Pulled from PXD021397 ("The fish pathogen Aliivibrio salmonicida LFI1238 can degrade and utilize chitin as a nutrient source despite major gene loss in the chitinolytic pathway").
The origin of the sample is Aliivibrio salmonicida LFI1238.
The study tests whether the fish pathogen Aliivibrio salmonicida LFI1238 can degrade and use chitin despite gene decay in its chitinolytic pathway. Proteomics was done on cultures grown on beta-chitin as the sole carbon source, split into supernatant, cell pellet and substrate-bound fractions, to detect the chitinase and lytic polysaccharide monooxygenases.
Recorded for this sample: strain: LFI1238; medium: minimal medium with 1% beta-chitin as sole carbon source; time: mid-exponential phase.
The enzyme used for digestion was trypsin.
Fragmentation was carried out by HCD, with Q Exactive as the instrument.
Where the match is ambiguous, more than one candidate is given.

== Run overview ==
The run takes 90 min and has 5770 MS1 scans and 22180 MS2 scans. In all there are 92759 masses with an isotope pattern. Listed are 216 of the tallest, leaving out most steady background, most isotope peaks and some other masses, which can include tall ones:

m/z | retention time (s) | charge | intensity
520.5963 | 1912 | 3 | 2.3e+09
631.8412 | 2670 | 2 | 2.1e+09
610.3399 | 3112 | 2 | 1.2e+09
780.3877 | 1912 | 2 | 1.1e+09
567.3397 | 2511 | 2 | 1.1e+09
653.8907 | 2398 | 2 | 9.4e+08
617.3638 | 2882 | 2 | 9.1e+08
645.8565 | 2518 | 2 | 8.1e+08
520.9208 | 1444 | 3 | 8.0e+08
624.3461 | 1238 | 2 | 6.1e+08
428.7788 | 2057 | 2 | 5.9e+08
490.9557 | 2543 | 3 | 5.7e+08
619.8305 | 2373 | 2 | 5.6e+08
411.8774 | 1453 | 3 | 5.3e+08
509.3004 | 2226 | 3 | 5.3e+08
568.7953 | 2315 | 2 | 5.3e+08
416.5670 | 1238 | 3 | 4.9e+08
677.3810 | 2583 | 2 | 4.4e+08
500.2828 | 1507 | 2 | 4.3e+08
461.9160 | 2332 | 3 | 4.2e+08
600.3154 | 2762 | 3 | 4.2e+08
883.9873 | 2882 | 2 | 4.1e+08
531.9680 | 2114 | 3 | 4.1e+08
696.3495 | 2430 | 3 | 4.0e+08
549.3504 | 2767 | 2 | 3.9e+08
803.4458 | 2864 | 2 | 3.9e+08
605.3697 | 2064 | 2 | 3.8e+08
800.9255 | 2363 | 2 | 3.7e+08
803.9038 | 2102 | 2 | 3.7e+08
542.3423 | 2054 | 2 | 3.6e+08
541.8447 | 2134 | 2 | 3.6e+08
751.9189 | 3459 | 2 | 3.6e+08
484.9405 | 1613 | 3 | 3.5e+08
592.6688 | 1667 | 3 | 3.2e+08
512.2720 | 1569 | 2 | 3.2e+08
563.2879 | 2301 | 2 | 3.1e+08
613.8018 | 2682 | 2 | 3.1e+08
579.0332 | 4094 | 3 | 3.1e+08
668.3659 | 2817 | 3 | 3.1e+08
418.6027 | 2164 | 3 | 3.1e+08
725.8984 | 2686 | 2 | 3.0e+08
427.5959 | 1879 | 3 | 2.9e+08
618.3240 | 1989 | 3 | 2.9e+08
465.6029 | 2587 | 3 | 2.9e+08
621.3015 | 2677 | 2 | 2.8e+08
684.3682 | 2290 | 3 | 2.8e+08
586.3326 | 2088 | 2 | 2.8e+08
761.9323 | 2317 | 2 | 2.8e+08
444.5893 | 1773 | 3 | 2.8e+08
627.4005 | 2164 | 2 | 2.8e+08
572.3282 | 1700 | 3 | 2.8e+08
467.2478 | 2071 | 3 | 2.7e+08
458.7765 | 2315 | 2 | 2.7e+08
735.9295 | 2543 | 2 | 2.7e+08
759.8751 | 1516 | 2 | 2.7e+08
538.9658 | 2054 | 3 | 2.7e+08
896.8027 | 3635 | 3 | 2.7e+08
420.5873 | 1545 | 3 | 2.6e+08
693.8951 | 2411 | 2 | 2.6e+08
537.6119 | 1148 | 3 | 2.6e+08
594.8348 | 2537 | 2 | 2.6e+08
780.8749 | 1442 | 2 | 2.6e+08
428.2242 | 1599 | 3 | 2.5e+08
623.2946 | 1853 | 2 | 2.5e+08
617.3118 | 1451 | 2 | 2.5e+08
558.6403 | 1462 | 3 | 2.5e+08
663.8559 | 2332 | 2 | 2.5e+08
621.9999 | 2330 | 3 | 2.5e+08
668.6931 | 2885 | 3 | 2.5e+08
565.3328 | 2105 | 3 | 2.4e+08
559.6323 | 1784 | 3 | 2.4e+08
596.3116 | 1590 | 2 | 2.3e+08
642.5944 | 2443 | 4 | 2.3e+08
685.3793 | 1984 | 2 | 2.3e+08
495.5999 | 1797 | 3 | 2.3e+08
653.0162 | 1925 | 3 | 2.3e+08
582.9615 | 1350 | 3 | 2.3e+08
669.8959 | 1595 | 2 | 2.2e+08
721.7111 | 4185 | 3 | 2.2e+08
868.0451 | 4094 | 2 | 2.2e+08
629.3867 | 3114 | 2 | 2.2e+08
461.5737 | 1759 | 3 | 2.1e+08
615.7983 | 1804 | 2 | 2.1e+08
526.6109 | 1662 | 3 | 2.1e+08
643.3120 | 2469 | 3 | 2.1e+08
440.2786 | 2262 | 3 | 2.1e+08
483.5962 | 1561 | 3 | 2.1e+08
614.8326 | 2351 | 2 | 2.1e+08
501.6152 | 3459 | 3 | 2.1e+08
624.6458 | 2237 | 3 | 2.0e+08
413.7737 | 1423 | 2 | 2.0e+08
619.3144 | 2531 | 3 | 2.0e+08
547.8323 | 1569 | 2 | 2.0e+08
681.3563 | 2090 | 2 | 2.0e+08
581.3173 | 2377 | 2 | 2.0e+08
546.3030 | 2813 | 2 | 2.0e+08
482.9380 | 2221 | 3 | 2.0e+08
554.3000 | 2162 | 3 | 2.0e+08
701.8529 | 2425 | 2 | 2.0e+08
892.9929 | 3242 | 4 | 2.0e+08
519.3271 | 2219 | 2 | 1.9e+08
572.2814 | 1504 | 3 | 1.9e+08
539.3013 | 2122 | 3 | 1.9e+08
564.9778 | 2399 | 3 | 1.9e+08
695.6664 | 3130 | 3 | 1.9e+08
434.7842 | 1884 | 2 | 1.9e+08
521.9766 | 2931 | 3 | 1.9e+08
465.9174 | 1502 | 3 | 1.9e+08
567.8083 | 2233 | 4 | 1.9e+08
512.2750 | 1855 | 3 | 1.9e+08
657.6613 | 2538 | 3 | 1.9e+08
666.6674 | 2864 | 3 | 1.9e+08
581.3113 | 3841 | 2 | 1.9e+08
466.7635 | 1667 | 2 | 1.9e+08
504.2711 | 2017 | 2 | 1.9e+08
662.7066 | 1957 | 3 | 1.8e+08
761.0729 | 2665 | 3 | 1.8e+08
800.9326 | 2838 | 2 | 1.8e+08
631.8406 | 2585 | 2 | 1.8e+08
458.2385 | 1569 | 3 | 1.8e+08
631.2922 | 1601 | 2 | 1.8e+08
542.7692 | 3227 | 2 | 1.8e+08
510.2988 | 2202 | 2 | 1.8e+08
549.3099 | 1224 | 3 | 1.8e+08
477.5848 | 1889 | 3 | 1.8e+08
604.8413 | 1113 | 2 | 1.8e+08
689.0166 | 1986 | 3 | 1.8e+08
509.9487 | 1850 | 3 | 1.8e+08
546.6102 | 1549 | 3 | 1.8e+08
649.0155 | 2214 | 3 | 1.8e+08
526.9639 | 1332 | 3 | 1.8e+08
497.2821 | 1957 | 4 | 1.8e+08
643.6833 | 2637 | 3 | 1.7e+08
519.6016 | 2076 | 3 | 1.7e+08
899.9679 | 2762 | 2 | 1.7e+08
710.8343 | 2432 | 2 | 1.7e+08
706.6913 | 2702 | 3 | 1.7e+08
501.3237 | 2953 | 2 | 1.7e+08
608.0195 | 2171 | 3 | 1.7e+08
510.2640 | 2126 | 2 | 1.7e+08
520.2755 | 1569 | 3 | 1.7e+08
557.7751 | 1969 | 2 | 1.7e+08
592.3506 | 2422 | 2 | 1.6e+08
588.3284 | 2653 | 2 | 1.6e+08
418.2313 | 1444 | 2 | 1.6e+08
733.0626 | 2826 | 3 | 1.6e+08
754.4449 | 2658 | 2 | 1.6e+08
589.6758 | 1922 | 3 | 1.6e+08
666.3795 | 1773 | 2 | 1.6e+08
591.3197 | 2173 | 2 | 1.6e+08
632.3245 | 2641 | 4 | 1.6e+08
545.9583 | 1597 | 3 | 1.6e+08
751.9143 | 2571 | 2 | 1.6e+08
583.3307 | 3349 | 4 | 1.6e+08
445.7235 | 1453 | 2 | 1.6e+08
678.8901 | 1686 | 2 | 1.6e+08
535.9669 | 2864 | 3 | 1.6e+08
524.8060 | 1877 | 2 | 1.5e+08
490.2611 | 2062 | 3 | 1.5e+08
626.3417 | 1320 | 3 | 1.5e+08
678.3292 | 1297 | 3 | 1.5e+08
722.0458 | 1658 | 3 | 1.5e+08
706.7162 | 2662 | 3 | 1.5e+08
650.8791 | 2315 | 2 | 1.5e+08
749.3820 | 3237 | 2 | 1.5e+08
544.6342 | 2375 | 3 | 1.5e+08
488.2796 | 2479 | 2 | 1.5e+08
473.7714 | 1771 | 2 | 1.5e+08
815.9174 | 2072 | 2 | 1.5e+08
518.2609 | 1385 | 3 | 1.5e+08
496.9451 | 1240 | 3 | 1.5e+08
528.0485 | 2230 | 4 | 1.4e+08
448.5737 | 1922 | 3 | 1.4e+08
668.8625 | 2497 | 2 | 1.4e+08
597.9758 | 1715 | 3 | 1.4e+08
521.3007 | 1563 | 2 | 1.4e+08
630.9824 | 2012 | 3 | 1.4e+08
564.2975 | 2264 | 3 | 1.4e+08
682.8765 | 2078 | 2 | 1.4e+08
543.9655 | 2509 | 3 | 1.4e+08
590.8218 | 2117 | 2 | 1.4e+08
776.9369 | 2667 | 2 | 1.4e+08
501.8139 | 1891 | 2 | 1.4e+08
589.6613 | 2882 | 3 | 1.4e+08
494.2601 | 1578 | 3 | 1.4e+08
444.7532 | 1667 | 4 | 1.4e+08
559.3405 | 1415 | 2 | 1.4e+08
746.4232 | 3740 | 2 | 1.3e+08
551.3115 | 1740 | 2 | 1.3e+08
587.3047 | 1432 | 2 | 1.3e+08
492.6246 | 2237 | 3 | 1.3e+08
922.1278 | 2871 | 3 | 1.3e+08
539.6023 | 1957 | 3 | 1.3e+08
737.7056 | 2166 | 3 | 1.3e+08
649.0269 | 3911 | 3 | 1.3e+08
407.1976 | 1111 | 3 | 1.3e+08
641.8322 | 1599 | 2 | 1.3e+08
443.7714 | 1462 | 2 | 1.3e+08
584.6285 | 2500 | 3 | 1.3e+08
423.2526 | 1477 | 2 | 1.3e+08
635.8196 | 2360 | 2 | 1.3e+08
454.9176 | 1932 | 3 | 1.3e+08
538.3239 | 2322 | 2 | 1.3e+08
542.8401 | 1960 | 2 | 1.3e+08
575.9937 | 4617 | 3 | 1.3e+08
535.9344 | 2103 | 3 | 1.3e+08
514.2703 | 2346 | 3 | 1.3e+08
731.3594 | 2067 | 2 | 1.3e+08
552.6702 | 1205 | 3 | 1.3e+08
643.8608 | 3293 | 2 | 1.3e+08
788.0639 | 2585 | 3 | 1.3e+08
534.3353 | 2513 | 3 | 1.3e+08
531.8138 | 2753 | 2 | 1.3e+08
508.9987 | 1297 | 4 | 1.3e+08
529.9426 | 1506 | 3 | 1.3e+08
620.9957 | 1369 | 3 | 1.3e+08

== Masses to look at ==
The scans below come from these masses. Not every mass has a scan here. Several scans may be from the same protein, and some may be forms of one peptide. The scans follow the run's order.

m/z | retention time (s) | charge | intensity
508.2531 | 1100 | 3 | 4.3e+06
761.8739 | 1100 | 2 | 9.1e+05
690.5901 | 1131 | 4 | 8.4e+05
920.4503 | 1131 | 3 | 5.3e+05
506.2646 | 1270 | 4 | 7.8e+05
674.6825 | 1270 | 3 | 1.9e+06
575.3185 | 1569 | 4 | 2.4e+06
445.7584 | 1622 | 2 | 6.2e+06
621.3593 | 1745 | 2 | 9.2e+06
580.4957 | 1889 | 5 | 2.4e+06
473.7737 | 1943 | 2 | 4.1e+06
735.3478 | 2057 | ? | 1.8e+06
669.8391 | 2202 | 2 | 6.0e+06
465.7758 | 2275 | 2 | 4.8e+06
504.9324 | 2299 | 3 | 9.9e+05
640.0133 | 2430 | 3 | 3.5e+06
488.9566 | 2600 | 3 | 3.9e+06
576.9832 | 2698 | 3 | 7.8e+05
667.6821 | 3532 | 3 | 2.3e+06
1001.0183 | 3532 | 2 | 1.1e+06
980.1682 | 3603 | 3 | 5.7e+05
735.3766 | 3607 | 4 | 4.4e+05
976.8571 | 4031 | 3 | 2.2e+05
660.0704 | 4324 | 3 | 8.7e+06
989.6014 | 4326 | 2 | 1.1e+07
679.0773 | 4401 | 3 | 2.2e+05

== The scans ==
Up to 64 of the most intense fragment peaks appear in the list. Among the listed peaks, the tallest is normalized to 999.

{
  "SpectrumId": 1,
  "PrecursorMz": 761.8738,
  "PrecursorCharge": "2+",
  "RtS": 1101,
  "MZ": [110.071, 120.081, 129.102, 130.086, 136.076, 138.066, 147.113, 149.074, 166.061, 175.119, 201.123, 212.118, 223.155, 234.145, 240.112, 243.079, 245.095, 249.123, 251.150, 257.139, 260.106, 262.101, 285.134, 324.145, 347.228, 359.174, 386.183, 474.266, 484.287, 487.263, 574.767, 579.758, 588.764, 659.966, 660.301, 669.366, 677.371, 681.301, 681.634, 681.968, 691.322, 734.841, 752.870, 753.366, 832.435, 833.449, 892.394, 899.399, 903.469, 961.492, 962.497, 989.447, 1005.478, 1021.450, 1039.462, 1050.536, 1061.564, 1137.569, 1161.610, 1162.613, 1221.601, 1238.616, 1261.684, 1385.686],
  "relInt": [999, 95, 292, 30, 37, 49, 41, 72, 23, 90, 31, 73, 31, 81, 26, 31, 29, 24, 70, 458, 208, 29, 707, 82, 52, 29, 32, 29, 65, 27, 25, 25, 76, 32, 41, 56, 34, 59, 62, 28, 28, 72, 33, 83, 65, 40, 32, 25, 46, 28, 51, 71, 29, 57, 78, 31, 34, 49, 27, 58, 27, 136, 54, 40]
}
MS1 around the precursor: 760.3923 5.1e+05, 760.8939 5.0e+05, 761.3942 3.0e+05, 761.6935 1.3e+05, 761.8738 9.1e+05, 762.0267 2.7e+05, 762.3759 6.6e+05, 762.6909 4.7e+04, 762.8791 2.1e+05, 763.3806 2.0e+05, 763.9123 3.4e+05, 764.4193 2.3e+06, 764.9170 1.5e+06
Sequences that fit:
1) HFTSFAYGQHLSK (99%)
From: T-protein (tyrA, B6EGC4)
Interpreted peaks: 147.113 [y1]; 234.145 [y2]; 347.228 [y3]; 484.287 [y4]; 669.366 [y6]; 832.435 [y7]; 903.469 [y8]; 1050.536 [y9]; 1137.569 [y10]; 1238.616 [y11]; 1385.686 [y12]; 285.134 [b2]; 386.183 [b3]; 691.322 [b6]; 1039.462 [b9]; 588.764 [b10^2]; 129.102 [y1-H2O]; 130.086 [y1-NH3]; 1021.450 [b9-H2O]; 579.758 [b10-H2O^2]; 257.139 [a2]; 752.870 [precursor-H2O^2]; 753.366 [precursor-NH3^2]; 201.123 [internal LS]; 223.155 [internal HL-CO]; 249.123 [internal FT]; 251.150 [internal HL]; 110.071 [immonium H]; 120.081 [immonium F]; 136.076 [immonium Y]

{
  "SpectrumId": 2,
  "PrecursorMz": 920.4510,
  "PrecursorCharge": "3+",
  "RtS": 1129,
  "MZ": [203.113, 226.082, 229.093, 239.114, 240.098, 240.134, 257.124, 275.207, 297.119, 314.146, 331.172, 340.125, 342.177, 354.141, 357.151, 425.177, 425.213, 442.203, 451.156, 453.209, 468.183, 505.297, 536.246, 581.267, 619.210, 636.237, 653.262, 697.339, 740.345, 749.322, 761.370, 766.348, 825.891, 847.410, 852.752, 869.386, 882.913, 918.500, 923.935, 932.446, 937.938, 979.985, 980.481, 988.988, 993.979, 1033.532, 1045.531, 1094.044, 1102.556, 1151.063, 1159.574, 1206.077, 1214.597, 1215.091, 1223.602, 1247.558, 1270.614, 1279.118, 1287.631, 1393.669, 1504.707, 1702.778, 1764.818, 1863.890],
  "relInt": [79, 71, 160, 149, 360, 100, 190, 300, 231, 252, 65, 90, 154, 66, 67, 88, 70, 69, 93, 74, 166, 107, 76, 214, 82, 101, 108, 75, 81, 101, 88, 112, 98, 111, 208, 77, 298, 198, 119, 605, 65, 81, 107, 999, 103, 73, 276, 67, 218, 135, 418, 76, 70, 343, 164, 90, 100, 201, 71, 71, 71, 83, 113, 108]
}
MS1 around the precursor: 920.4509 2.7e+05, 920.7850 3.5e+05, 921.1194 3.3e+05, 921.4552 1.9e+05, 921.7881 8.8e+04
Sequences that fit:
1) GQQQNNIIVNEQSC[Carbamidomethyl]LDREQTEKK (99%)
From: Type IV secretion system putative lipoprotein virB7 (VSAL_I1144, B6EJ98)
Interpreted peaks: 275.207 [y2]; 505.297 [y4]; 918.500 [y7]; 1033.532 [y8]; 1393.669 [y11]; 697.339 [y11^2]; 761.370 [y12^2]; 825.891 [y13^2]; 1764.818 [y14]; 882.913 [y14^2]; 1863.890 [y15]; 932.446 [y15^2]; 988.988 [y16^2]; 1045.531 [y17^2]; 1102.556 [y18^2]; 1159.574 [y19^2]; 1223.602 [y20^2]; 1287.631 [y21^2]; 314.146 [b3]; 442.203 [b4]; 1504.707 [y12-NH3]; 923.935 [y15-NH3^2]; 979.985 [y16-H2O^2]; 980.481 [y16-NH3^2]; 1094.044 [y18-NH3^2]; 1151.063 [y19-NH3^2]; 1214.597 [y20-H2O^2]; 1215.091 [y20-NH3^2]; 1279.118 [y21-NH3^2]; 297.119 [b3-NH3]; 425.177 [b4-NH3]; 653.262 [b6-NH3]; 766.348 [b7-NH3]; 229.093 [internal NN]; 257.124 [internal QQ]; 342.177 [internal NNI]; 357.151 [internal QNN]

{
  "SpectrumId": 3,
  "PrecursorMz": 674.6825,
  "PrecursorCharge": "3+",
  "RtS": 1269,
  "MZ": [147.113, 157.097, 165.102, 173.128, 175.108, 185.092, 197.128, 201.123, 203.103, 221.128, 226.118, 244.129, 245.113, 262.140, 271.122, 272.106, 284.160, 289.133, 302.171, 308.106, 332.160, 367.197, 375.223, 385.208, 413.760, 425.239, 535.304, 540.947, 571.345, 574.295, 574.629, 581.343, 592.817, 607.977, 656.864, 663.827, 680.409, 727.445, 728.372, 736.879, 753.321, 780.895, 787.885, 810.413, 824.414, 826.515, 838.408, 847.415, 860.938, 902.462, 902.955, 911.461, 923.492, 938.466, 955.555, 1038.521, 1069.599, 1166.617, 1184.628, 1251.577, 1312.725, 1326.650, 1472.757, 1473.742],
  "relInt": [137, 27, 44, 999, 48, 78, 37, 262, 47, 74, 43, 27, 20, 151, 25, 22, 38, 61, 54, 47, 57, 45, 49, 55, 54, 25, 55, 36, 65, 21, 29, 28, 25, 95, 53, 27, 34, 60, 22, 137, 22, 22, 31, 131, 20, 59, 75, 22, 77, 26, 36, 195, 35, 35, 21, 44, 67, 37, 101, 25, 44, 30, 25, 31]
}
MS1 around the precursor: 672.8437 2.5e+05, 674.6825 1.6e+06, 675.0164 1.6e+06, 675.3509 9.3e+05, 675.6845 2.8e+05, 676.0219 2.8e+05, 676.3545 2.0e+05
Sequences that fit:
1) SITTFC[Carbamidomethyl]KDNEVRPVIDK (99%)
From: Type IV secretion system putative lipoprotein virB7 (VSAL_I1144, B6EJ98)
Interpreted peaks: 147.113 [y1]; 262.140 [y2]; 375.223 [y3]; 571.345 [y5]; 727.445 [y6]; 826.515 [y7]; 413.760 [y7^2]; 955.555 [y8]; 1069.599 [y9]; 535.304 [y9^2]; 1184.628 [y10]; 592.817 [y10^2]; 1312.725 [y11]; 656.864 [y11^2]; 1472.757 [y12]; 736.879 [y12^2]; 810.413 [y13^2]; 860.938 [y14^2]; 574.295 [y14^3]; 911.461 [y15^2]; 607.977 [y15^3]; 201.123 [b2]; 302.171 [b3]; 838.408 [b7]; 824.414 [b14^2]; 938.466 [b16^2]; 244.129 [y2-H2O]; 245.113 [y2-NH3]; 1166.617 [y10-H2O]; 728.372 [y12-NH3^2]; 902.462 [y15-H2O^2]; 902.955 [y15-NH3^2]; 284.160 [b3-H2O]; 385.208 [b4-H2O]; 173.128 [a2]; 175.108 [internal TT-CO]; 185.092 [internal TT-H2O]; 197.128 [internal PV]; 203.103 [internal TT]; 289.133 [internal C[Carbamidomethyl]K]; 308.106 [internal FC[Carbamidomethyl]]; 425.239 [internal PVID]; 574.629 [y14^3 13C]

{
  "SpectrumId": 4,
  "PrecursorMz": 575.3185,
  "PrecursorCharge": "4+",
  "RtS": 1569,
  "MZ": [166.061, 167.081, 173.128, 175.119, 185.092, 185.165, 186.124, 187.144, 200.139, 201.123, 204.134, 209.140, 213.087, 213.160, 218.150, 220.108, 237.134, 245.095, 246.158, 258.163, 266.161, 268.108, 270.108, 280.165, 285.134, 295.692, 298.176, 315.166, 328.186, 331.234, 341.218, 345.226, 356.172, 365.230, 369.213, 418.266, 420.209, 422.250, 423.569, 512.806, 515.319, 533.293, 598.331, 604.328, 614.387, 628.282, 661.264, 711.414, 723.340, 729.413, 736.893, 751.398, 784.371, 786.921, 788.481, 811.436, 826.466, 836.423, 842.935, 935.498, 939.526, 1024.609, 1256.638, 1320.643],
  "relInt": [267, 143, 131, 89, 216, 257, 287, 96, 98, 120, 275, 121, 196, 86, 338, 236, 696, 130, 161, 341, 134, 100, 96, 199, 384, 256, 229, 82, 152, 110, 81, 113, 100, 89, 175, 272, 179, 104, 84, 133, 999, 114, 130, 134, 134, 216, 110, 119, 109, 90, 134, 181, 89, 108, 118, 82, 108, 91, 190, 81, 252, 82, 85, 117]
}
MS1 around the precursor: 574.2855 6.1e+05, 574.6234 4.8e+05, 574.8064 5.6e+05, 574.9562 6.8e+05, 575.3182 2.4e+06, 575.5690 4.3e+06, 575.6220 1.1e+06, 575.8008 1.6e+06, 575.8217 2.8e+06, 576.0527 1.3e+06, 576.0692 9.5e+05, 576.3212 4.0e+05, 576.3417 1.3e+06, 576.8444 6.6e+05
Sequences that fit:
1) VHKGPVVGLHPM[Oxidation]FGPDVPSLAK (99%)
From: T-protein (tyrA, B6EGC4)
Interpreted peaks: 218.150 [y2]; 331.234 [y3]; 418.266 [y4]; 515.319 [y5]; 258.163 [y5^2]; 614.387 [y6]; 729.413 [y7]; 826.466 [y8]; 237.134 [b2]; 365.230 [b3]; 422.250 [b4]; 1024.609 [b10]; 512.806 [b10^2]; 423.569 [b12^3]; 736.893 [b14^2]; 842.935 [b16^2]; 200.139 [y2-H2O]; 201.123 [y2-NH3]; 1256.638 [y12-H2O]; 209.140 [a2]; 270.108 [internal GPD]; 280.165 [internal PSL-H2O]; 298.176 [internal PSL]; 369.213 [internal PSLA]; 661.264 [internal PM[Oxidation]FGPD]
Further peaks fit a co-eluting peptide: FHAGTNVGIGKDHTLFALSEGK, 4+, precursor 575.55. Ions: 204.134 [y2]; 285.134 [b2]; 356.172 [b3]; 420.209 [y4]; 533.293 [y5]; 604.328 [y6]; 628.282 [b6]; 751.398 [y7]; 784.371 [b8]

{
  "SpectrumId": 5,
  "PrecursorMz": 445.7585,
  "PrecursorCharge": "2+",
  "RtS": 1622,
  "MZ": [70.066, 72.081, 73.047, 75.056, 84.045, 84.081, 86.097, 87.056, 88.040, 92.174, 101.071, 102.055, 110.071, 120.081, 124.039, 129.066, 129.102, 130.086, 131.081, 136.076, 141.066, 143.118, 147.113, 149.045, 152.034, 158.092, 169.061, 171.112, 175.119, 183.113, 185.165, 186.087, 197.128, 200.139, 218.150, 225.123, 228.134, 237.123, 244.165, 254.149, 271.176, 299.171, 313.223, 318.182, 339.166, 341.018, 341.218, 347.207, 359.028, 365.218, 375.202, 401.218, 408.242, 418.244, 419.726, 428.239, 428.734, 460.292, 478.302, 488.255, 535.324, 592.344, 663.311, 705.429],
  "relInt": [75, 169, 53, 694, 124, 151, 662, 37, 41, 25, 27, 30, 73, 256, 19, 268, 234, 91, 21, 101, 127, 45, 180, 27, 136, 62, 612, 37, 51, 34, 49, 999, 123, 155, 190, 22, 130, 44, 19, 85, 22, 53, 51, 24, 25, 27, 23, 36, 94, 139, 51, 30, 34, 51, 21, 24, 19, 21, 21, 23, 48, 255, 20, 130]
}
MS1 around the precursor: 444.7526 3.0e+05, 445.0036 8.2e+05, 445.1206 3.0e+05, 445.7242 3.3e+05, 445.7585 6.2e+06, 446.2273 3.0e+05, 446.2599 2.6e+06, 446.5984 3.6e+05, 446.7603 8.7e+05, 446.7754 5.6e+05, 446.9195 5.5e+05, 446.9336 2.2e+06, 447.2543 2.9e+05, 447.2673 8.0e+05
Sequences that fit:
1) GQLGGLFAK (99%)
From: T-protein (tyrA, B6EGC4)
Interpreted peaks: 147.113 [y1]; 218.150 [y2]; 365.218 [y3]; 478.302 [y4]; 535.324 [y5]; 592.344 [y6]; 705.429 [y7]; 186.087 [b2]; 299.171 [b3]; 129.102 [y1-H2O]; 130.086 [y1-NH3]; 200.139 [y2-H2O]; 347.207 [y3-H2O]; 460.292 [y4-H2O]; 169.061 [b2-NH3]; 339.166 [b4-NH3]; 158.092 [a2]; 271.176 [a3]; 143.118 [internal LG-CO]; 171.112 [internal LG]; 228.134 [internal LGG]; 318.182 [internal GLF]; 341.218 [internal LGGL]; 375.202 [internal GGLF]; 84.045 [immonium Q-NH3]; 84.081 [immonium K-NH3]; 86.097 [immonium L/I]; 101.071 [immonium Q]; 120.081 [immonium F]

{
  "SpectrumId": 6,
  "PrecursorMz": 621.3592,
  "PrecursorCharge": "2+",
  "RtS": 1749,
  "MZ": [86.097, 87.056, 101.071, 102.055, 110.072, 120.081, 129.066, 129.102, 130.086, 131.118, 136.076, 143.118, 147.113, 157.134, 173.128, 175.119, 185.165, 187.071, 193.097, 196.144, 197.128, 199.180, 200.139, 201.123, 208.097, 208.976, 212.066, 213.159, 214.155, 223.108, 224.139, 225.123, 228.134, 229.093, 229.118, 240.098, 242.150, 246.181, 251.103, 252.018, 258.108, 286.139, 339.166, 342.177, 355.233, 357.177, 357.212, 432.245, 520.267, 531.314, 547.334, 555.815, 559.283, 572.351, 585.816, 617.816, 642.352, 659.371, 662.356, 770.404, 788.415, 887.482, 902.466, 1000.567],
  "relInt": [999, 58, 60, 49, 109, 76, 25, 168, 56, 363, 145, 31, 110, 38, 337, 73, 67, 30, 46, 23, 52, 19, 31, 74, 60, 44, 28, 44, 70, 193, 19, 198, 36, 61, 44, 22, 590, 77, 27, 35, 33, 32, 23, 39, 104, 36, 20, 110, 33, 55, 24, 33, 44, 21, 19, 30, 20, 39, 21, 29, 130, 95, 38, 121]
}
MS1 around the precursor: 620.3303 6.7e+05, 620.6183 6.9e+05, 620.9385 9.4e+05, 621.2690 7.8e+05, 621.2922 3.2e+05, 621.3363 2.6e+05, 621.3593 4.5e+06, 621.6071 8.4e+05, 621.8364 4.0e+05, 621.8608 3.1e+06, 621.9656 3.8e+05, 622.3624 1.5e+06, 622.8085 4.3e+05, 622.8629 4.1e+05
Sequences that fit:
1) LQLVEQVGEVK (99%)
From: T-protein (tyrA, B6EGC4)
Interpreted peaks: 147.113 [y1]; 246.181 [y2]; 432.245 [y4]; 531.314 [y5]; 659.371 [y6]; 788.415 [y7]; 887.482 [y8]; 1000.567 [y9]; 242.150 [b2]; 355.233 [b3]; 129.102 [y1-H2O]; 130.086 [y1-NH3]; 357.212 [y3-H2O]; 770.404 [y7-H2O]; 555.815 [y10-H2O^2]; 224.139 [b2-H2O]; 225.123 [b2-NH3]; 214.155 [a2]; 185.165 [internal LV-CO]; 187.071 [internal GE]; 200.139 [internal QV-CO]; 201.123 [internal VE-CO]; 213.159 [internal LV]; 228.134 [internal QV]; 229.118 [internal VE]; 240.098 [internal EQ-H2O]; 258.108 [internal EQ]; 286.139 [internal VGE]; 339.166 [internal VEQ-H2O]; 357.177 [internal VEQ]; 86.097 [immonium L/I]; 101.071 [immonium Q]; 102.055 [immonium E]

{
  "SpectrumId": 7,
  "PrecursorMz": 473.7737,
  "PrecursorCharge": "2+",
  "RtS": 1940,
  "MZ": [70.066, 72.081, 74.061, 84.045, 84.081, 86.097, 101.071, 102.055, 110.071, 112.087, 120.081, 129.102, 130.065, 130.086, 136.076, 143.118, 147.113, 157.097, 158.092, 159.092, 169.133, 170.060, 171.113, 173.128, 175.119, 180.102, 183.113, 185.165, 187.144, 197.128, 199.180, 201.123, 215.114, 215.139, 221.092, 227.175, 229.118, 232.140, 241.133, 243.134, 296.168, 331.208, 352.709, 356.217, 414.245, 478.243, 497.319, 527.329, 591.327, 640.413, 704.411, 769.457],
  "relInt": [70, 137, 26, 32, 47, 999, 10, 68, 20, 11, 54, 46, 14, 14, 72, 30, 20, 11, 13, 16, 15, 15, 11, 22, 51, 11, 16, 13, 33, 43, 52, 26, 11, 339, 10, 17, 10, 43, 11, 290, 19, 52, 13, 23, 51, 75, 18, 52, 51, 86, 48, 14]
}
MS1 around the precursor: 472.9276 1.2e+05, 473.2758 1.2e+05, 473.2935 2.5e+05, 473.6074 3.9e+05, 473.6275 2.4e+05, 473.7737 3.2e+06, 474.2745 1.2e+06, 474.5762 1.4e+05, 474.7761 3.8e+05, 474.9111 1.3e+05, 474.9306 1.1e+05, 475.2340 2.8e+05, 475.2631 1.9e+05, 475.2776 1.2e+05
Sequences that fit:
1) LELLM[Oxidation]VGR (99%)
From: T-protein (tyrA, B6EGC4)
Interpreted peaks: 175.119 [y1]; 232.140 [y2]; 331.208 [y3]; 478.243 [y4]; 591.327 [y5]; 296.168 [y5^2]; 704.411 [y6]; 352.709 [y6^2]; 243.134 [b2]; 356.217 [b3]; 158.092 [y1-NH3]; 215.114 [y2-NH3]; 414.245 [y4-CH4SO]; 527.329 [y5-CH4SO]; 640.413 [y6-CH4SO]; 769.457 [y7-CH4SO]; 215.139 [a2]; 129.102 [internal VG-CO]; 157.097 [internal VG]; 199.180 [internal LL-CO]; 227.175 [internal LL]; 72.081 [immonium V]; 84.045 [immonium E-H2O]; 86.097 [immonium L/I]; 102.055 [immonium E]; 112.087 [immonium R-NH3]

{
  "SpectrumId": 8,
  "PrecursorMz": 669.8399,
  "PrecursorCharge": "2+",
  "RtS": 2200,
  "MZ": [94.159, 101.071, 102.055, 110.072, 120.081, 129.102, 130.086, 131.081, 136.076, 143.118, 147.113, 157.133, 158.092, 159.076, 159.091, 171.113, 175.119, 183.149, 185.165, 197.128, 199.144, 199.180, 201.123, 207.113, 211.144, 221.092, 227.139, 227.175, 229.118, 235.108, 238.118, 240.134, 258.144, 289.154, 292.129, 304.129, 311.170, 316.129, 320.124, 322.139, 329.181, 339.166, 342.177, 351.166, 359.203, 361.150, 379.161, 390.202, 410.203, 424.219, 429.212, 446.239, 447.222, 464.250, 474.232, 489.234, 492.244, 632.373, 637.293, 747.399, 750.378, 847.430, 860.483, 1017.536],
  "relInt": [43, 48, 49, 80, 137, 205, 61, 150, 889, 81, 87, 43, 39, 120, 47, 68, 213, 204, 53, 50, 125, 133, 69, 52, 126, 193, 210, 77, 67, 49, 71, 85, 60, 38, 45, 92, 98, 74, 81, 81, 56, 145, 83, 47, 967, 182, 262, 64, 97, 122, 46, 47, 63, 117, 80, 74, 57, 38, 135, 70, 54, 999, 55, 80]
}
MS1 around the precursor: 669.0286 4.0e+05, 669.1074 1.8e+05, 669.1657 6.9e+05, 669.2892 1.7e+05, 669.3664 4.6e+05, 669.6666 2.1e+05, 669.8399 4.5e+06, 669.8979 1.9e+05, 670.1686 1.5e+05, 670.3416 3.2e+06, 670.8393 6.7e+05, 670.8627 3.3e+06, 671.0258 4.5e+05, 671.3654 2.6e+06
Sequences that fit:
1) SAYGLPIYDPSR (99%)
From: T-protein (tyrA, B6EGC4)
Interpreted peaks: 175.119 [y1]; 359.203 [y3]; 474.232 [y4]; 637.293 [y5]; 750.378 [y6]; 847.430 [y7]; 424.219 [y7^2]; 1017.536 [y9]; 159.076 [b2]; 322.139 [b3]; 379.161 [b4]; 492.244 [b5]; 158.092 [y1-NH3]; 342.177 [y3-NH3]; 304.129 [b3-H2O]; 361.150 [b4-H2O]; 131.081 [a2]; 351.166 [a4]; 464.250 [a5]; 143.118 [internal GL-CO]; 171.113 [internal GL]; 183.149 [internal LP-CO]; 207.113 [internal AY-CO]; 211.144 [internal LP]; 221.092 [internal YG]; 235.108 [internal AY]; 292.129 [internal AYG]; 489.234 [internal PIYD]; 136.076 [immonium Y]

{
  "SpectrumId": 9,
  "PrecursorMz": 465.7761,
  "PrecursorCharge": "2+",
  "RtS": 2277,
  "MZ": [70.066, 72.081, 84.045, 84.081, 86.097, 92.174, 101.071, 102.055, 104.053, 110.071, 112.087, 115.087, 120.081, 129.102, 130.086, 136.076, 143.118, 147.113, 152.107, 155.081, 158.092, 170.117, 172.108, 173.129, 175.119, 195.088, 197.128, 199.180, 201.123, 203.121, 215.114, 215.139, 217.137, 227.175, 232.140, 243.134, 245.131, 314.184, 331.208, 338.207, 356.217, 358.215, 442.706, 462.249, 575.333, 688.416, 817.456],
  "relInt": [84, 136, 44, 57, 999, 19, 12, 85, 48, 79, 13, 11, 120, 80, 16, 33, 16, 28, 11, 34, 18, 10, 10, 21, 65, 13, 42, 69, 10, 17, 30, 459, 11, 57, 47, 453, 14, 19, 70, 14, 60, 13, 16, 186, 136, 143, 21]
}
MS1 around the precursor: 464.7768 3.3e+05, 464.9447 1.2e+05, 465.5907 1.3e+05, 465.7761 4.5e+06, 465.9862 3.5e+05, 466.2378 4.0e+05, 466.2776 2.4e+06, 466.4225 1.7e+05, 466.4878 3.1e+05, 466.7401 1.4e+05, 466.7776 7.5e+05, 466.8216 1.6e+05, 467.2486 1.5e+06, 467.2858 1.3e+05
Against scan 7, the neutral mass is about 16.00 Da lighter. Shared peaks include that scan's b2, b3, y1, y2 and y3. Moved by the same mass: scan 7's y4 to 462.249, y5 to 575.333, y6 to 688.416.
Sequences that fit:
1) LELLMVGR (99%)
From: T-protein (tyrA, B6EGC4)
Interpreted peaks: 175.119 [y1]; 232.140 [y2]; 331.208 [y3]; 462.249 [y4]; 575.333 [y5]; 688.416 [y6]; 817.456 [y7]; 243.134 [b2]; 356.217 [b3]; 158.092 [y1-NH3]; 215.114 [y2-NH3]; 314.184 [y3-NH3]; 338.207 [b3-H2O]; 215.139 [a2]; 199.180 [internal LL-CO]; 217.137 [internal LM-CO]; 227.175 [internal LL]; 245.131 [internal LM]; 358.215 [internal LLM]; 72.081 [immonium V]; 84.045 [immonium E-H2O]; 86.097 [immonium L/I]; 102.055 [immonium E]; 104.053 [immonium M]; 112.087 [immonium R-NH3]

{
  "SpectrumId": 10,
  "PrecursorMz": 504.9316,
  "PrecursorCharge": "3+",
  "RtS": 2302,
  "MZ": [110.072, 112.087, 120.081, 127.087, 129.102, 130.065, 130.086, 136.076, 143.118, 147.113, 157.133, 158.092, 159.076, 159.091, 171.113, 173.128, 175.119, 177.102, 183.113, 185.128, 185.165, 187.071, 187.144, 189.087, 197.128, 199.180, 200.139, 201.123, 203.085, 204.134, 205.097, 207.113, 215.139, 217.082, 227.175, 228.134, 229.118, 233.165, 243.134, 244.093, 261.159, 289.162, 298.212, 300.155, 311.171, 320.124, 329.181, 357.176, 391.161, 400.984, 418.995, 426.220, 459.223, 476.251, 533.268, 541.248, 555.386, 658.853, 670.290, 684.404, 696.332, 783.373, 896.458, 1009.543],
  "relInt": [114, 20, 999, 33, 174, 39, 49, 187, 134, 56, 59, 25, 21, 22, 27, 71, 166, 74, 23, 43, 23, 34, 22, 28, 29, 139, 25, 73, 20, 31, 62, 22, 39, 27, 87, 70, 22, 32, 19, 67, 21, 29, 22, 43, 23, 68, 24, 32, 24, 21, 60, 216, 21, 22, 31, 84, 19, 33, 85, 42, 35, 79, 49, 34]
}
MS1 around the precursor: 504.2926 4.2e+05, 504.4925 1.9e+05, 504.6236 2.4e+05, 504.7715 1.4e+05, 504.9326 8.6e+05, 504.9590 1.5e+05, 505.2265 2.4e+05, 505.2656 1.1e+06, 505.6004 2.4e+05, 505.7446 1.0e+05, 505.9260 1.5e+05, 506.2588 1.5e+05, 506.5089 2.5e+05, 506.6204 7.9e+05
Sequences that fit:
1) FGDAILLLEN[Deamidated]HNR (99%)
From: T-protein (tyrA, B6EGC4)
Interpreted peaks: 175.119 [y1]; 289.162 [y2]; 426.220 [y3]; 541.248 [y4]; 670.290 [y5]; 783.373 [y6]; 896.458 [y7]; 1009.543 [y8]; 205.097 [b2]; 320.124 [b3]; 391.161 [b4]; 158.092 [y1-NH3]; 177.102 [a2]; 157.133 [internal AI-CO]; 159.076 [internal DA-CO]; 185.128 [internal AI]; 187.071 [internal DA]; 199.180 [internal IL-CO]; 215.139 [internal LE-CO]; 227.175 [internal IL]; 243.134 [internal LE]; 244.093 [internal GDA]; 298.212 [internal AIL]; 300.155 [internal DAI]; 357.176 [internal GDAI]; 110.072 [immonium H]; 112.087 [immonium R-NH3]; 120.081 [immonium F]

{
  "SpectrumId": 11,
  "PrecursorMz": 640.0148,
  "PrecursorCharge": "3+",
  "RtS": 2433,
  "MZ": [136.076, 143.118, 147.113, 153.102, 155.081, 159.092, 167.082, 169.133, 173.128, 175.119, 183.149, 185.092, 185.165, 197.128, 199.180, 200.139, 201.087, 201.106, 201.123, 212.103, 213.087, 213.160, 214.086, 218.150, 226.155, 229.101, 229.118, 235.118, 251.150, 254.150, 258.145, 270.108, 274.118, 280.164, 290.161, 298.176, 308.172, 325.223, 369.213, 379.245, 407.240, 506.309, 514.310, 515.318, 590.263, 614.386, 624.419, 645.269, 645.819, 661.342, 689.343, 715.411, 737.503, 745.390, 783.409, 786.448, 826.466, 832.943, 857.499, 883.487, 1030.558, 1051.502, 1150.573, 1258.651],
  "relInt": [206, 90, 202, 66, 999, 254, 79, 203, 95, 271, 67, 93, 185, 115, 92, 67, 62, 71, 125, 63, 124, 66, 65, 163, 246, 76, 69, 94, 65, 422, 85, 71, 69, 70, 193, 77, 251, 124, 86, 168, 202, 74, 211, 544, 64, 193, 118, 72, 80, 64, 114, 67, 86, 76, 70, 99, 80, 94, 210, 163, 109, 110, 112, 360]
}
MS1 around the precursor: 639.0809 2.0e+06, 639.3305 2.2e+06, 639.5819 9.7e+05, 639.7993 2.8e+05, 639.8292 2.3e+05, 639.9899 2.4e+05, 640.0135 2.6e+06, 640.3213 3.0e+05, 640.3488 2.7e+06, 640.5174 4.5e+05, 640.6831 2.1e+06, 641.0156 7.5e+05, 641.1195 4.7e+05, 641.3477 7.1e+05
Against scan 4, the neutral mass is about 380.22 Da lighter. Shared peaks include scan 4's y2, y5, y6 and y8.
Sequences that fit:
1) GPVVGLHPMFGPDVPSLAK (99%)
From: T-protein (tyrA, B6EGC4)
Interpreted peaks: 147.113 [y1]; 218.150 [y2]; 515.318 [y5]; 614.386 [y6]; 826.466 [y8]; 883.487 [y9]; 1030.558 [y10]; 1258.651 [y12]; 783.409 [y15^2]; 832.943 [y16^2]; 155.081 [b2]; 254.150 [b3]; 200.139 [y2-H2O]; 201.123 [y2-NH3]; 226.155 [a3]; 167.082 [internal PS-H2O]; 169.133 [internal PV-CO]; 185.092 [internal PS]; 197.128 [internal PV]; 201.106 [internal PM-CO]; 213.087 [internal PD]; 229.101 [internal PM]; 235.118 [internal HP]; 251.150 [internal LH]; 270.108 [internal GPD]; 280.164 [internal PSL-H2O]; 298.176 [internal PSL]; 308.172 [internal GLH]; 369.213 [internal PSLA]; 407.240 [internal VGLH]; 645.269 [internal PMFGPD]

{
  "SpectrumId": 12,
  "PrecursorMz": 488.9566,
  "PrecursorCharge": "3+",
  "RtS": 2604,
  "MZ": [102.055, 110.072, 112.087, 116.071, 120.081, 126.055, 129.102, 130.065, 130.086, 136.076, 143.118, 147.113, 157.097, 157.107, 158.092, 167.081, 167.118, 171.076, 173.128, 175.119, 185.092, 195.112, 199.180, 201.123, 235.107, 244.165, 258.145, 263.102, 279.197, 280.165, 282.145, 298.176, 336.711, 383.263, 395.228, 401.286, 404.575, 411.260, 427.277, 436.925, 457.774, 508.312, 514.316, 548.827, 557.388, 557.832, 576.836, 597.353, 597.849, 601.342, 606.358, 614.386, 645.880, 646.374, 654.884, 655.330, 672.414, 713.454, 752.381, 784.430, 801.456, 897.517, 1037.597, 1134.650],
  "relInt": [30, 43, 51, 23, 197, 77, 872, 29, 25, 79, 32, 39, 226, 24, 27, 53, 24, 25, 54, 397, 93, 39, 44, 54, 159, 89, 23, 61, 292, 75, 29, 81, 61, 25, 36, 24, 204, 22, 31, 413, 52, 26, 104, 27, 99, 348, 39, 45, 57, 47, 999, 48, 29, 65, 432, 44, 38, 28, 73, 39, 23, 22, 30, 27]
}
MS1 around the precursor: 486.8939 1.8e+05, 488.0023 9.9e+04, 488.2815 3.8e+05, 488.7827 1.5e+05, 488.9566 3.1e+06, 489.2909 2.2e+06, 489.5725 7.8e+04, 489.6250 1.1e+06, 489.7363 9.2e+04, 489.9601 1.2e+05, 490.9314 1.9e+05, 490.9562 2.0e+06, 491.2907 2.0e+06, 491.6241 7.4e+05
Sequences that fit:
1) GVPPSLIEDILRR (99%)
From: T-protein (tyrA, B6EGC4)
Interpreted peaks: 175.119 [y1]; 557.388 [y4]; 279.197 [y4^2]; 672.414 [y5]; 336.711 [y5^2]; 801.456 [y6]; 457.774 [y7^2]; 514.316 [y8^2]; 557.832 [y9^2]; 606.358 [y10^2]; 404.575 [y10^3]; 654.884 [y11^2]; 436.925 [y11^3]; 157.097 [b2]; 645.880 [b12^2]; 157.107 [y1-H2O]; 158.092 [y1-NH3]; 427.277 [y3-NH3]; 784.430 [y6-NH3]; 897.517 [y7-NH3]; 548.827 [y9-H2O^2]; 597.353 [y10-H2O^2]; 597.849 [y10-NH3^2]; 646.374 [y11-NH3^2]; 129.102 [a2]; 167.081 [internal PS-H2O]; 167.118 [internal PP-CO]; 173.128 [internal SL-CO]; 185.092 [internal PS]; 195.112 [internal PP]; 201.123 [internal SL]; 280.165 [internal PSL-H2O]; 282.145 [internal PPS]; 298.176 [internal PSL]; 395.228 [internal PPSL]; 411.260 [internal PSLI]; 508.312 [internal PPSLI]; 655.330 [internal PSLIED]; 102.055 [immonium E]; 112.087 [immonium R-NH3]

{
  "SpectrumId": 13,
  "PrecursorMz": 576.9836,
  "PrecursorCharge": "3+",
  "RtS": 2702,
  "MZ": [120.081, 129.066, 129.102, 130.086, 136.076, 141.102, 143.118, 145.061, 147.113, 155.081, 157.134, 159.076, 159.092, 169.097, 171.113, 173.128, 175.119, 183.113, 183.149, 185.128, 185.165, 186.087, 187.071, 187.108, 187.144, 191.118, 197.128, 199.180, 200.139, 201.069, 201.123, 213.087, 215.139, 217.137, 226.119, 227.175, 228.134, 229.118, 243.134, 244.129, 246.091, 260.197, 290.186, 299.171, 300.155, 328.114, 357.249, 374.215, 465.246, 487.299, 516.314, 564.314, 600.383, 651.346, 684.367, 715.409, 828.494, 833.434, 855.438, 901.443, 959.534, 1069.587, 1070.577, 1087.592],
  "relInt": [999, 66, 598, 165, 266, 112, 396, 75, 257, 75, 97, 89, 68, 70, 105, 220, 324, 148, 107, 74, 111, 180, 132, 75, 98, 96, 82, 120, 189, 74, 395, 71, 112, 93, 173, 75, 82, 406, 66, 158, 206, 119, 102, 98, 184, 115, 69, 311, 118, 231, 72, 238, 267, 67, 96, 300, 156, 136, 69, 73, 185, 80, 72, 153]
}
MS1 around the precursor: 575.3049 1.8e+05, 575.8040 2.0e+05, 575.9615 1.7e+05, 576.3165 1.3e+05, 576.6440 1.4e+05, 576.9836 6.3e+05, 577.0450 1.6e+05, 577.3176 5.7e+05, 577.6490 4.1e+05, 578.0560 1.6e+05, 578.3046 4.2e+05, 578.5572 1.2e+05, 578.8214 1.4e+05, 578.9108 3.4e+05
Sequences that fit:
1) IDAVDKQMLDLLAQR (99%)
From: T-protein (tyrA, B6EGC4)
Interpreted peaks: 175.119 [y1]; 374.215 [y3]; 487.299 [y4]; 600.383 [y5]; 715.409 [y6]; 828.494 [y7]; 959.534 [y8]; 1087.592 [y9]; 229.118 [b2]; 300.155 [b3]; 901.443 [b8]; 1069.587 [y9-H2O]; 201.123 [a2]

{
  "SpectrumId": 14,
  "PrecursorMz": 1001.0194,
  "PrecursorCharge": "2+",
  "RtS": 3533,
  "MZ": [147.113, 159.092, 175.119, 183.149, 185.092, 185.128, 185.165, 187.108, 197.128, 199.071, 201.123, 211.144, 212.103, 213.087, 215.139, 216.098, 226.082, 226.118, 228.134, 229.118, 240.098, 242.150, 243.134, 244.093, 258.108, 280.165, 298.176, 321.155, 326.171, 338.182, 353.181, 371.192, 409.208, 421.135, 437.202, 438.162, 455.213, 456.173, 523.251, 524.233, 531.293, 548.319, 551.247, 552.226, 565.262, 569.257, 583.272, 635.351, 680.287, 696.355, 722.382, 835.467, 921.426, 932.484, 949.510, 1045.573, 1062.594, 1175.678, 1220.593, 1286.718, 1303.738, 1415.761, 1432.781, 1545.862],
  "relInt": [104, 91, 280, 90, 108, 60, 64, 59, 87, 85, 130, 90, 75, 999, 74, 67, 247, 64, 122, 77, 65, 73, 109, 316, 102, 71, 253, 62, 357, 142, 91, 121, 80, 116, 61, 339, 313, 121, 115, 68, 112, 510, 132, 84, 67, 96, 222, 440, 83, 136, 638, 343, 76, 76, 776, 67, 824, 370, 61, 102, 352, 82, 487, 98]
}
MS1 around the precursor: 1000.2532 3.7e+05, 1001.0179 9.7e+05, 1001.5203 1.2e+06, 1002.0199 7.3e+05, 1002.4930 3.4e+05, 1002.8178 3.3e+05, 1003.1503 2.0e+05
Sequences that fit:
1) ENPDIEQLLNLSSPIYR (99%)
From: T-protein (tyrA, B6EGC4)
Interpreted peaks: 175.119 [y1]; 338.182 [y2]; 548.319 [y4]; 635.351 [y5]; 722.382 [y6]; 835.467 [y7]; 949.510 [y8]; 1062.594 [y9]; 1175.678 [y10]; 1303.738 [y11]; 1432.781 [y12]; 1545.862 [y13]; 244.093 [b2]; 456.173 [b4]; 569.257 [b5]; 321.155 [y2-NH3]; 531.293 [y4-NH3]; 932.484 [y8-NH3]; 1045.573 [y9-NH3]; 1286.718 [y11-NH3]; 1415.761 [y12-NH3]; 226.082 [b2-H2O]; 438.162 [b4-H2O]; 551.247 [b5-H2O]; 552.226 [b5-NH3]; 680.287 [b6-H2O]; 921.426 [b8-H2O]; 216.098 [a2]; 183.149 [internal PI-CO]; 185.092 [internal SP]; 201.123 [internal LS]; 211.144 [internal PI]; 212.103 [internal NP]; 213.087 [internal PD]; 215.139 [internal IE-CO]; 228.134 [internal LN]; 229.118 [internal DI]; 240.098 [internal EQ-H2O]; 242.150 [internal QL]; 243.134 [internal IE]; 258.108 [internal EQ]; 280.165 [internal SPI-H2O]; 298.176 [internal SPI]; 326.171 [internal PDI]; 353.181 [internal IEQ-H2O]; 371.192 [internal IEQ]; 455.213 [internal PDIE]; 583.272 [internal PDIEQ]; 696.355 [internal PDIEQL]

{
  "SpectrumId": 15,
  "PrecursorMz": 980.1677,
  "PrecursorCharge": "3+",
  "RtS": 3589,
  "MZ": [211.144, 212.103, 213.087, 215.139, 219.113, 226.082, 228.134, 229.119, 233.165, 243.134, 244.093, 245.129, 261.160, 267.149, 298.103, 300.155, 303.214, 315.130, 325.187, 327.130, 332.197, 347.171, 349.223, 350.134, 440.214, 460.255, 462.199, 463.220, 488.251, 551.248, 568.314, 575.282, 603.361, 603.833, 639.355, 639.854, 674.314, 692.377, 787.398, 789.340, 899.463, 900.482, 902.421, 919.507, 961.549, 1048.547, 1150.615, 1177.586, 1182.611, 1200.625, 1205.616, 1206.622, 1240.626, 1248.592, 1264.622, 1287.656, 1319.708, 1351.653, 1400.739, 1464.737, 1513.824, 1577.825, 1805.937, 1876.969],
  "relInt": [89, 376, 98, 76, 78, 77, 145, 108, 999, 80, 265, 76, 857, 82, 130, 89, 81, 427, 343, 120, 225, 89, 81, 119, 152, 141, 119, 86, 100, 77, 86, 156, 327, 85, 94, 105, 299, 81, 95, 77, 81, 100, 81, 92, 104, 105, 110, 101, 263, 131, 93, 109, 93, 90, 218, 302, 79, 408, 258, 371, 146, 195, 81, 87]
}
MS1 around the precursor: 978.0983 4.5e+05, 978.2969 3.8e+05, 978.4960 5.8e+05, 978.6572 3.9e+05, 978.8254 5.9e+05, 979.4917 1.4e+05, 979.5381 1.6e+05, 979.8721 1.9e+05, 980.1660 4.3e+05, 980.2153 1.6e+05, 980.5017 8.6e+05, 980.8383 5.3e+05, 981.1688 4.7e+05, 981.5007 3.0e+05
Sequences that fit:
1) LFAQDPNLYADIILSSEENIEM[Oxidation]IKR (99%)
From: T-protein (tyrA, B6EGC4)
Interpreted peaks: 303.214 [y2]; 692.377 [y5]; 919.507 [y7]; 1048.547 [y8]; 1177.586 [y9]; 1264.622 [y10]; 1351.653 [y11]; 1464.737 [y12]; 1577.825 [y13]; 1805.937 [y15]; 1876.969 [y16]; 1182.611 [y20^2]; 261.160 [b2]; 332.197 [b3]; 460.255 [b4]; 575.282 [b5]; 899.463 [b8]; 1248.592 [b11]; 1200.625 [y10-CH4SO]; 1287.656 [y11-CH4SO]; 1400.739 [y12-CH4SO]; 1513.824 [y13-CH4SO]; 1150.615 [y20-CH4SO^2]; 233.165 [a2]; 212.103 [internal PN]; 213.087 [internal DP]; 215.139 [internal IE-CO]; 219.113 [internal FA]; 228.134 [internal NL]; 229.119 [internal DI]; 243.134 [internal IE]; 244.093 [internal QD]; 300.155 [internal ADI]; 315.130 [internal AQD]; 325.187 [internal PNL]; 327.130 [internal DPN]; 347.171 [internal FAQ]; 350.134 [internal YAD]; 440.214 [internal DPNL]; 462.199 [internal FAQD]; 463.220 [internal LYAD]; 488.251 [internal PNLY]; 674.314 [internal PNLYAD]

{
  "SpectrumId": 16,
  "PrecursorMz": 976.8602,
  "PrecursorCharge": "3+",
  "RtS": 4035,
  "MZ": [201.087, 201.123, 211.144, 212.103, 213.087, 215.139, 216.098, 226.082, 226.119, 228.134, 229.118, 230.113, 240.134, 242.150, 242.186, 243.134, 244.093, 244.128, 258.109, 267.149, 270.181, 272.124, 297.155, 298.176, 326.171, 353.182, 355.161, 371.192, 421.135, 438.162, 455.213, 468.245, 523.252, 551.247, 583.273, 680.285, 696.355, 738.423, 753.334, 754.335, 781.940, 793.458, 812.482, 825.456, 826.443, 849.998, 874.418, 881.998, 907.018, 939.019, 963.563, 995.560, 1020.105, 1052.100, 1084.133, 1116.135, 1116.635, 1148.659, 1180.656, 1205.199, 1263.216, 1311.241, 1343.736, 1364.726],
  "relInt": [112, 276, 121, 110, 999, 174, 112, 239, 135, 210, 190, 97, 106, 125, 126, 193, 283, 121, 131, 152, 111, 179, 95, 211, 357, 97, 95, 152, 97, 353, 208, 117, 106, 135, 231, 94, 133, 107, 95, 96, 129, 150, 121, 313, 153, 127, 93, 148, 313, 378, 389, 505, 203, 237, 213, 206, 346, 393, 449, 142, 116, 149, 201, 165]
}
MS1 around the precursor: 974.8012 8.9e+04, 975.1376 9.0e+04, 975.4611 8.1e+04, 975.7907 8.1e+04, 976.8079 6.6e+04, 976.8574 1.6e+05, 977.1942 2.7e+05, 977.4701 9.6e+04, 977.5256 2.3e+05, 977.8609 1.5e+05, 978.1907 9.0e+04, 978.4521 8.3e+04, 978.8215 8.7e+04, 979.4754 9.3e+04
Sequences that fit:
1) ENPDIEQLLNLSSPIYRLELLM[Oxidation]VGR (90%)
From: T-protein (tyrA, B6EGC4)
Interpreted peaks: 738.423 [y12^2]; 781.940 [y13^2]; 825.456 [y14^2]; 881.998 [y15^2]; 939.019 [y16^2]; 995.560 [y17^2]; 1052.100 [y18^2]; 1116.135 [y19^2]; 1180.656 [y20^2]; 244.093 [b2]; 793.458 [y14-CH4SO^2]; 849.998 [y15-CH4SO^2]; 907.018 [y16-CH4SO^2]; 963.563 [y17-CH4SO^2]; 1020.105 [y18-CH4SO^2]; 1084.133 [y19-CH4SO^2]; 1148.659 [y20-CH4SO^2]; 226.082 [b2-H2O]; 438.162 [b4-H2O]; 551.247 [b5-H2O]; 680.285 [b6-H2O]; 216.098 [a2]; 272.124 [internal SSP]; 298.176 [internal SPI]; 326.171 [internal PDI]; 353.182 [internal IEQ-H2O]; 371.192 [internal IEQ]; 455.213 [internal PDIE]; 583.273 [internal PDIEQ]; 696.355 [internal PDIEQL]; 1116.635 [y19^2 13C]

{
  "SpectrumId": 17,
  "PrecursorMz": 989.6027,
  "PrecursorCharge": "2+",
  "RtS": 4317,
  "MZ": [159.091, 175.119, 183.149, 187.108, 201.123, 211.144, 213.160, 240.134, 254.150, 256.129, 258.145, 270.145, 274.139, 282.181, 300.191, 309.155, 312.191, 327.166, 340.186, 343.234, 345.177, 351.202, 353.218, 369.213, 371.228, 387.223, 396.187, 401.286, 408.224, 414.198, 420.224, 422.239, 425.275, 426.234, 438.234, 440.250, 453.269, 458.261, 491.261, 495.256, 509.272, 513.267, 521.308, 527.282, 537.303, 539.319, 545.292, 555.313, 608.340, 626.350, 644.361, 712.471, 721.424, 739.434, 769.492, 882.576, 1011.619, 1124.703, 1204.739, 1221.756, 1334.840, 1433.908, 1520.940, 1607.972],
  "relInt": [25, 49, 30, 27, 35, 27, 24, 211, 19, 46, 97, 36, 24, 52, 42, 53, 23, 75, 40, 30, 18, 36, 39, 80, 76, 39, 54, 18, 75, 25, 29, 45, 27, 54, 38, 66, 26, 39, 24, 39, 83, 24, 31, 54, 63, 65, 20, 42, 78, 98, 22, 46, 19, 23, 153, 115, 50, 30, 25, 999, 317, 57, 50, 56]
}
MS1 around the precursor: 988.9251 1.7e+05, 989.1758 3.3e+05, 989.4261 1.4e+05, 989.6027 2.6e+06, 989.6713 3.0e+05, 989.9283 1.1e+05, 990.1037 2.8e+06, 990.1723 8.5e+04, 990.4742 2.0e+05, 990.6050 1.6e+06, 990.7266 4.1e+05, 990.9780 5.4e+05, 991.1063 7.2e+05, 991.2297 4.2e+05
Sequences that fit:
1) ASVLSSVLPLEIGPLTLLR (99%)
From: Type IV secretion system putative lipoprotein virB7 (VSAL_I1144, B6EJ98)
Interpreted peaks: 175.119 [y1]; 401.286 [y3]; 712.471 [y6]; 769.492 [y7]; 882.576 [y8]; 1011.619 [y9]; 1124.703 [y10]; 1221.756 [y11]; 1334.840 [y12]; 1433.908 [y13]; 1520.940 [y14]; 1607.972 [y15]; 258.145 [b3]; 371.228 [b4]; 458.261 [b5]; 545.292 [b6]; 644.361 [b7]; 1204.739 [y11-NH3]; 240.134 [b3-H2O]; 353.218 [b4-H2O]; 440.250 [b5-H2O]; 527.282 [b6-H2O]; 626.350 [b7-H2O]; 739.434 [b8-H2O]; 343.234 [a4]; 183.149 [internal LP-CO]; 187.108 [internal SV]; 201.123 [internal LS]; 211.144 [internal LP]; 213.160 [internal VL]; 256.129 [internal SSV-H2O]; 274.139 [internal SSV]; 282.181 [internal SVL-H2O]; 300.191 [internal SVL]; 312.191 [internal PLT]; 340.186 [internal PLE]; 369.213 [internal GPLT]; 387.223 [internal SVLS]; 425.275 [internal PLTL]; 453.269 [internal LPLE]

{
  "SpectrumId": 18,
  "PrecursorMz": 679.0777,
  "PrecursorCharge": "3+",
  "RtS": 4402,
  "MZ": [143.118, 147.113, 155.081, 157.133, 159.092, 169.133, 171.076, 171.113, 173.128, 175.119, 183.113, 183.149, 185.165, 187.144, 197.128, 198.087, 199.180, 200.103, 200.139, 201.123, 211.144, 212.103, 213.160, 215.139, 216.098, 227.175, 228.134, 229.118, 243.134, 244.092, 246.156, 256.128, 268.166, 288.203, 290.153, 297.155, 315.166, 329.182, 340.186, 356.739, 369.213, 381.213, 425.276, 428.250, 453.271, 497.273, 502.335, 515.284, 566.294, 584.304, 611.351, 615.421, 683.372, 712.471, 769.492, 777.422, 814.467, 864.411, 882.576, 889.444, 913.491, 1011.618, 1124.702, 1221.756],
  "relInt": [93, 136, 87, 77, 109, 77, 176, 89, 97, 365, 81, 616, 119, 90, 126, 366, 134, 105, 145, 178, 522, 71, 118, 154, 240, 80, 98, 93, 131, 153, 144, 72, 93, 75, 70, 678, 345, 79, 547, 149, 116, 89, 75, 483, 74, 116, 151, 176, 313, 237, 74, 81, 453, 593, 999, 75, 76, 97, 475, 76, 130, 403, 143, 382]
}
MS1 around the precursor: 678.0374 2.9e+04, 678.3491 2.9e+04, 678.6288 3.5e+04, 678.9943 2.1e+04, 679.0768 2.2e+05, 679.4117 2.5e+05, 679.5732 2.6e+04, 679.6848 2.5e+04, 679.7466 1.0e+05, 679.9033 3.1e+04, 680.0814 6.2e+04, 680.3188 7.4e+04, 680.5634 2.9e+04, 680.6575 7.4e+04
Compared with scan 17, the neutral mass is about 57.02 Da heavier. The peaks in common include scan 17's y1, y6, y7, y8, y9, y10 and y11. Moved by the same mass: that scan's b3 to 315.166, b4 to 428.250, b5 to 515.284.
Sequences that fit:
1) [Carbamidomethyl]-ASVLSSVLPLEIGPLTLLR (75%)
From: Type IV secretion system putative lipoprotein virB7 (VSAL_I1144, B6EJ98), if the peptide is right
Interpreted peaks: 175.119 [y1]; 288.203 [y2]; 502.335 [y4]; 615.421 [y5]; 712.471 [y6]; 356.739 [y6^2]; 769.492 [y7]; 882.576 [y8]; 1011.618 [y9]; 1124.702 [y10]; 1221.756 [y11]; 216.098 [b2]; 315.166 [b3]; 428.250 [b4]; 515.284 [b5]; 814.467 [b8]; 198.087 [b2-H2O]; 297.155 [b3-H2O]; 497.273 [b5-H2O]; 584.304 [b6-H2O]; 683.372 [b7-H2O]; 143.118 [internal IG-CO]; 155.081 [internal GP]; 171.113 [internal IG]; 173.128 [internal LS-CO]; 183.113 [internal LS-H2O]; 183.149 [internal LP-CO]; 185.165 [internal VL-CO]; 187.144 [internal LT-CO]; 197.128 [internal LT-H2O]; 199.180 [internal LL-CO]; 201.123 [internal LS]; 211.144 [internal LP]; 213.160 [internal VL]; 215.139 [internal LT]; 227.175 [internal LL]; 243.134 [internal LE]; 268.166 [internal IGP]; 340.186 [internal PLE]; 369.213 [internal GPLT]; 425.276 [internal PLTL]; 453.271 [internal LPLE]

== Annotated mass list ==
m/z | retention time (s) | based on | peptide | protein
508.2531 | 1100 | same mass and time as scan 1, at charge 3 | HFTSFAYGQHLSK | tyrA
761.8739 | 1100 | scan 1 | HFTSFAYGQHLSK | tyrA
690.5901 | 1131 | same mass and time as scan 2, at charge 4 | GQQQNNIIVNEQSC[Carbamidomethyl]LDREQTEKK | Type IV secretion system putative lipoprotein virB7 (B6EJ98)
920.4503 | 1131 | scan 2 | GQQQNNIIVNEQSC[Carbamidomethyl]LDREQTEKK | Type IV secretion system putative lipoprotein virB7 (B6EJ98)
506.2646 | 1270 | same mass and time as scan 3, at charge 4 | SITTFC[Carbamidomethyl]KDNEVRPVIDK | Type IV secretion system putative lipoprotein virB7 (B6EJ98)
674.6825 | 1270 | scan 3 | SITTFC[Carbamidomethyl]KDNEVRPVIDK | Type IV secretion system putative lipoprotein virB7 (B6EJ98)
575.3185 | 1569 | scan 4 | VHKGPVVGLHPM[Oxidation]FGPDVPSLAK | tyrA
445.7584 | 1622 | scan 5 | GQLGGLFAK | tyrA
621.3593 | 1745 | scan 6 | LQLVEQVGEVK | tyrA
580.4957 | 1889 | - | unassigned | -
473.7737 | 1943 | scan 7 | LELLM[Oxidation]VGR | tyrA
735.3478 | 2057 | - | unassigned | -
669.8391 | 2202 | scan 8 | SAYGLPIYDPSR | tyrA
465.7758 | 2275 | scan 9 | LELLMVGR | tyrA
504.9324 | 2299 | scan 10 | FGDAILLLEN[Deamidated]HNR | tyrA
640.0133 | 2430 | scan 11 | GPVVGLHPMFGPDVPSLAK | tyrA
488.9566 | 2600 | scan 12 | GVPPSLIEDILRR | tyrA
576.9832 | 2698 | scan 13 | IDAVDKQMLDLLAQR | tyrA
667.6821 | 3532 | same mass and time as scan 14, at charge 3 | ENPDIEQLLNLSSPIYR | tyrA
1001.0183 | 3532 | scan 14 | ENPDIEQLLNLSSPIYR | tyrA
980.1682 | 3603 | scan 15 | LFAQDPNLYADIILSSEENIEM[Oxidation]IKR | tyrA
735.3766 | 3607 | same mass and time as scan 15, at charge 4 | LFAQDPNLYADIILSSEENIEM[Oxidation]IKR | tyrA
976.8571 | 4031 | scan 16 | ENPDIEQLLNLSSPIYRLELLM[Oxidation]VGR | tyrA
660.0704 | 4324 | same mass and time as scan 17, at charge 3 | ASVLSSVLPLEIGPLTLLR | Type IV secretion system putative lipoprotein virB7 (B6EJ98)
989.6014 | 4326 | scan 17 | ASVLSSVLPLEIGPLTLLR | Type IV secretion system putative lipoprotein virB7 (B6EJ98)
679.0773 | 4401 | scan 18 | [Carbamidomethyl]-ASVLSSVLPLEIGPLTLLR (uncertain) | Type IV secretion system putative lipoprotein virB7 (B6EJ98), if the peptide is right

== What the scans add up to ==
- Scans 1, 4, 5, 6, 7, 8, 9, 10, 11, 12, 13, 14, 15 and 16: 13 peptides of T-protein (tyrA, B6EGC4). These scans cover residues 12-49, 65-77, 108-116, 188-209, 257-319 and 324-336 of its 377 residues.
- Scans 2, 3 and 17: 3 peptides of Type IV secretion system putative lipoprotein virB7 (VSAL_I1144, B6EJ98). These scans cover residues 34-52, 81-97 and 110-132 of its 132 residues. Scan 18 may belong here too.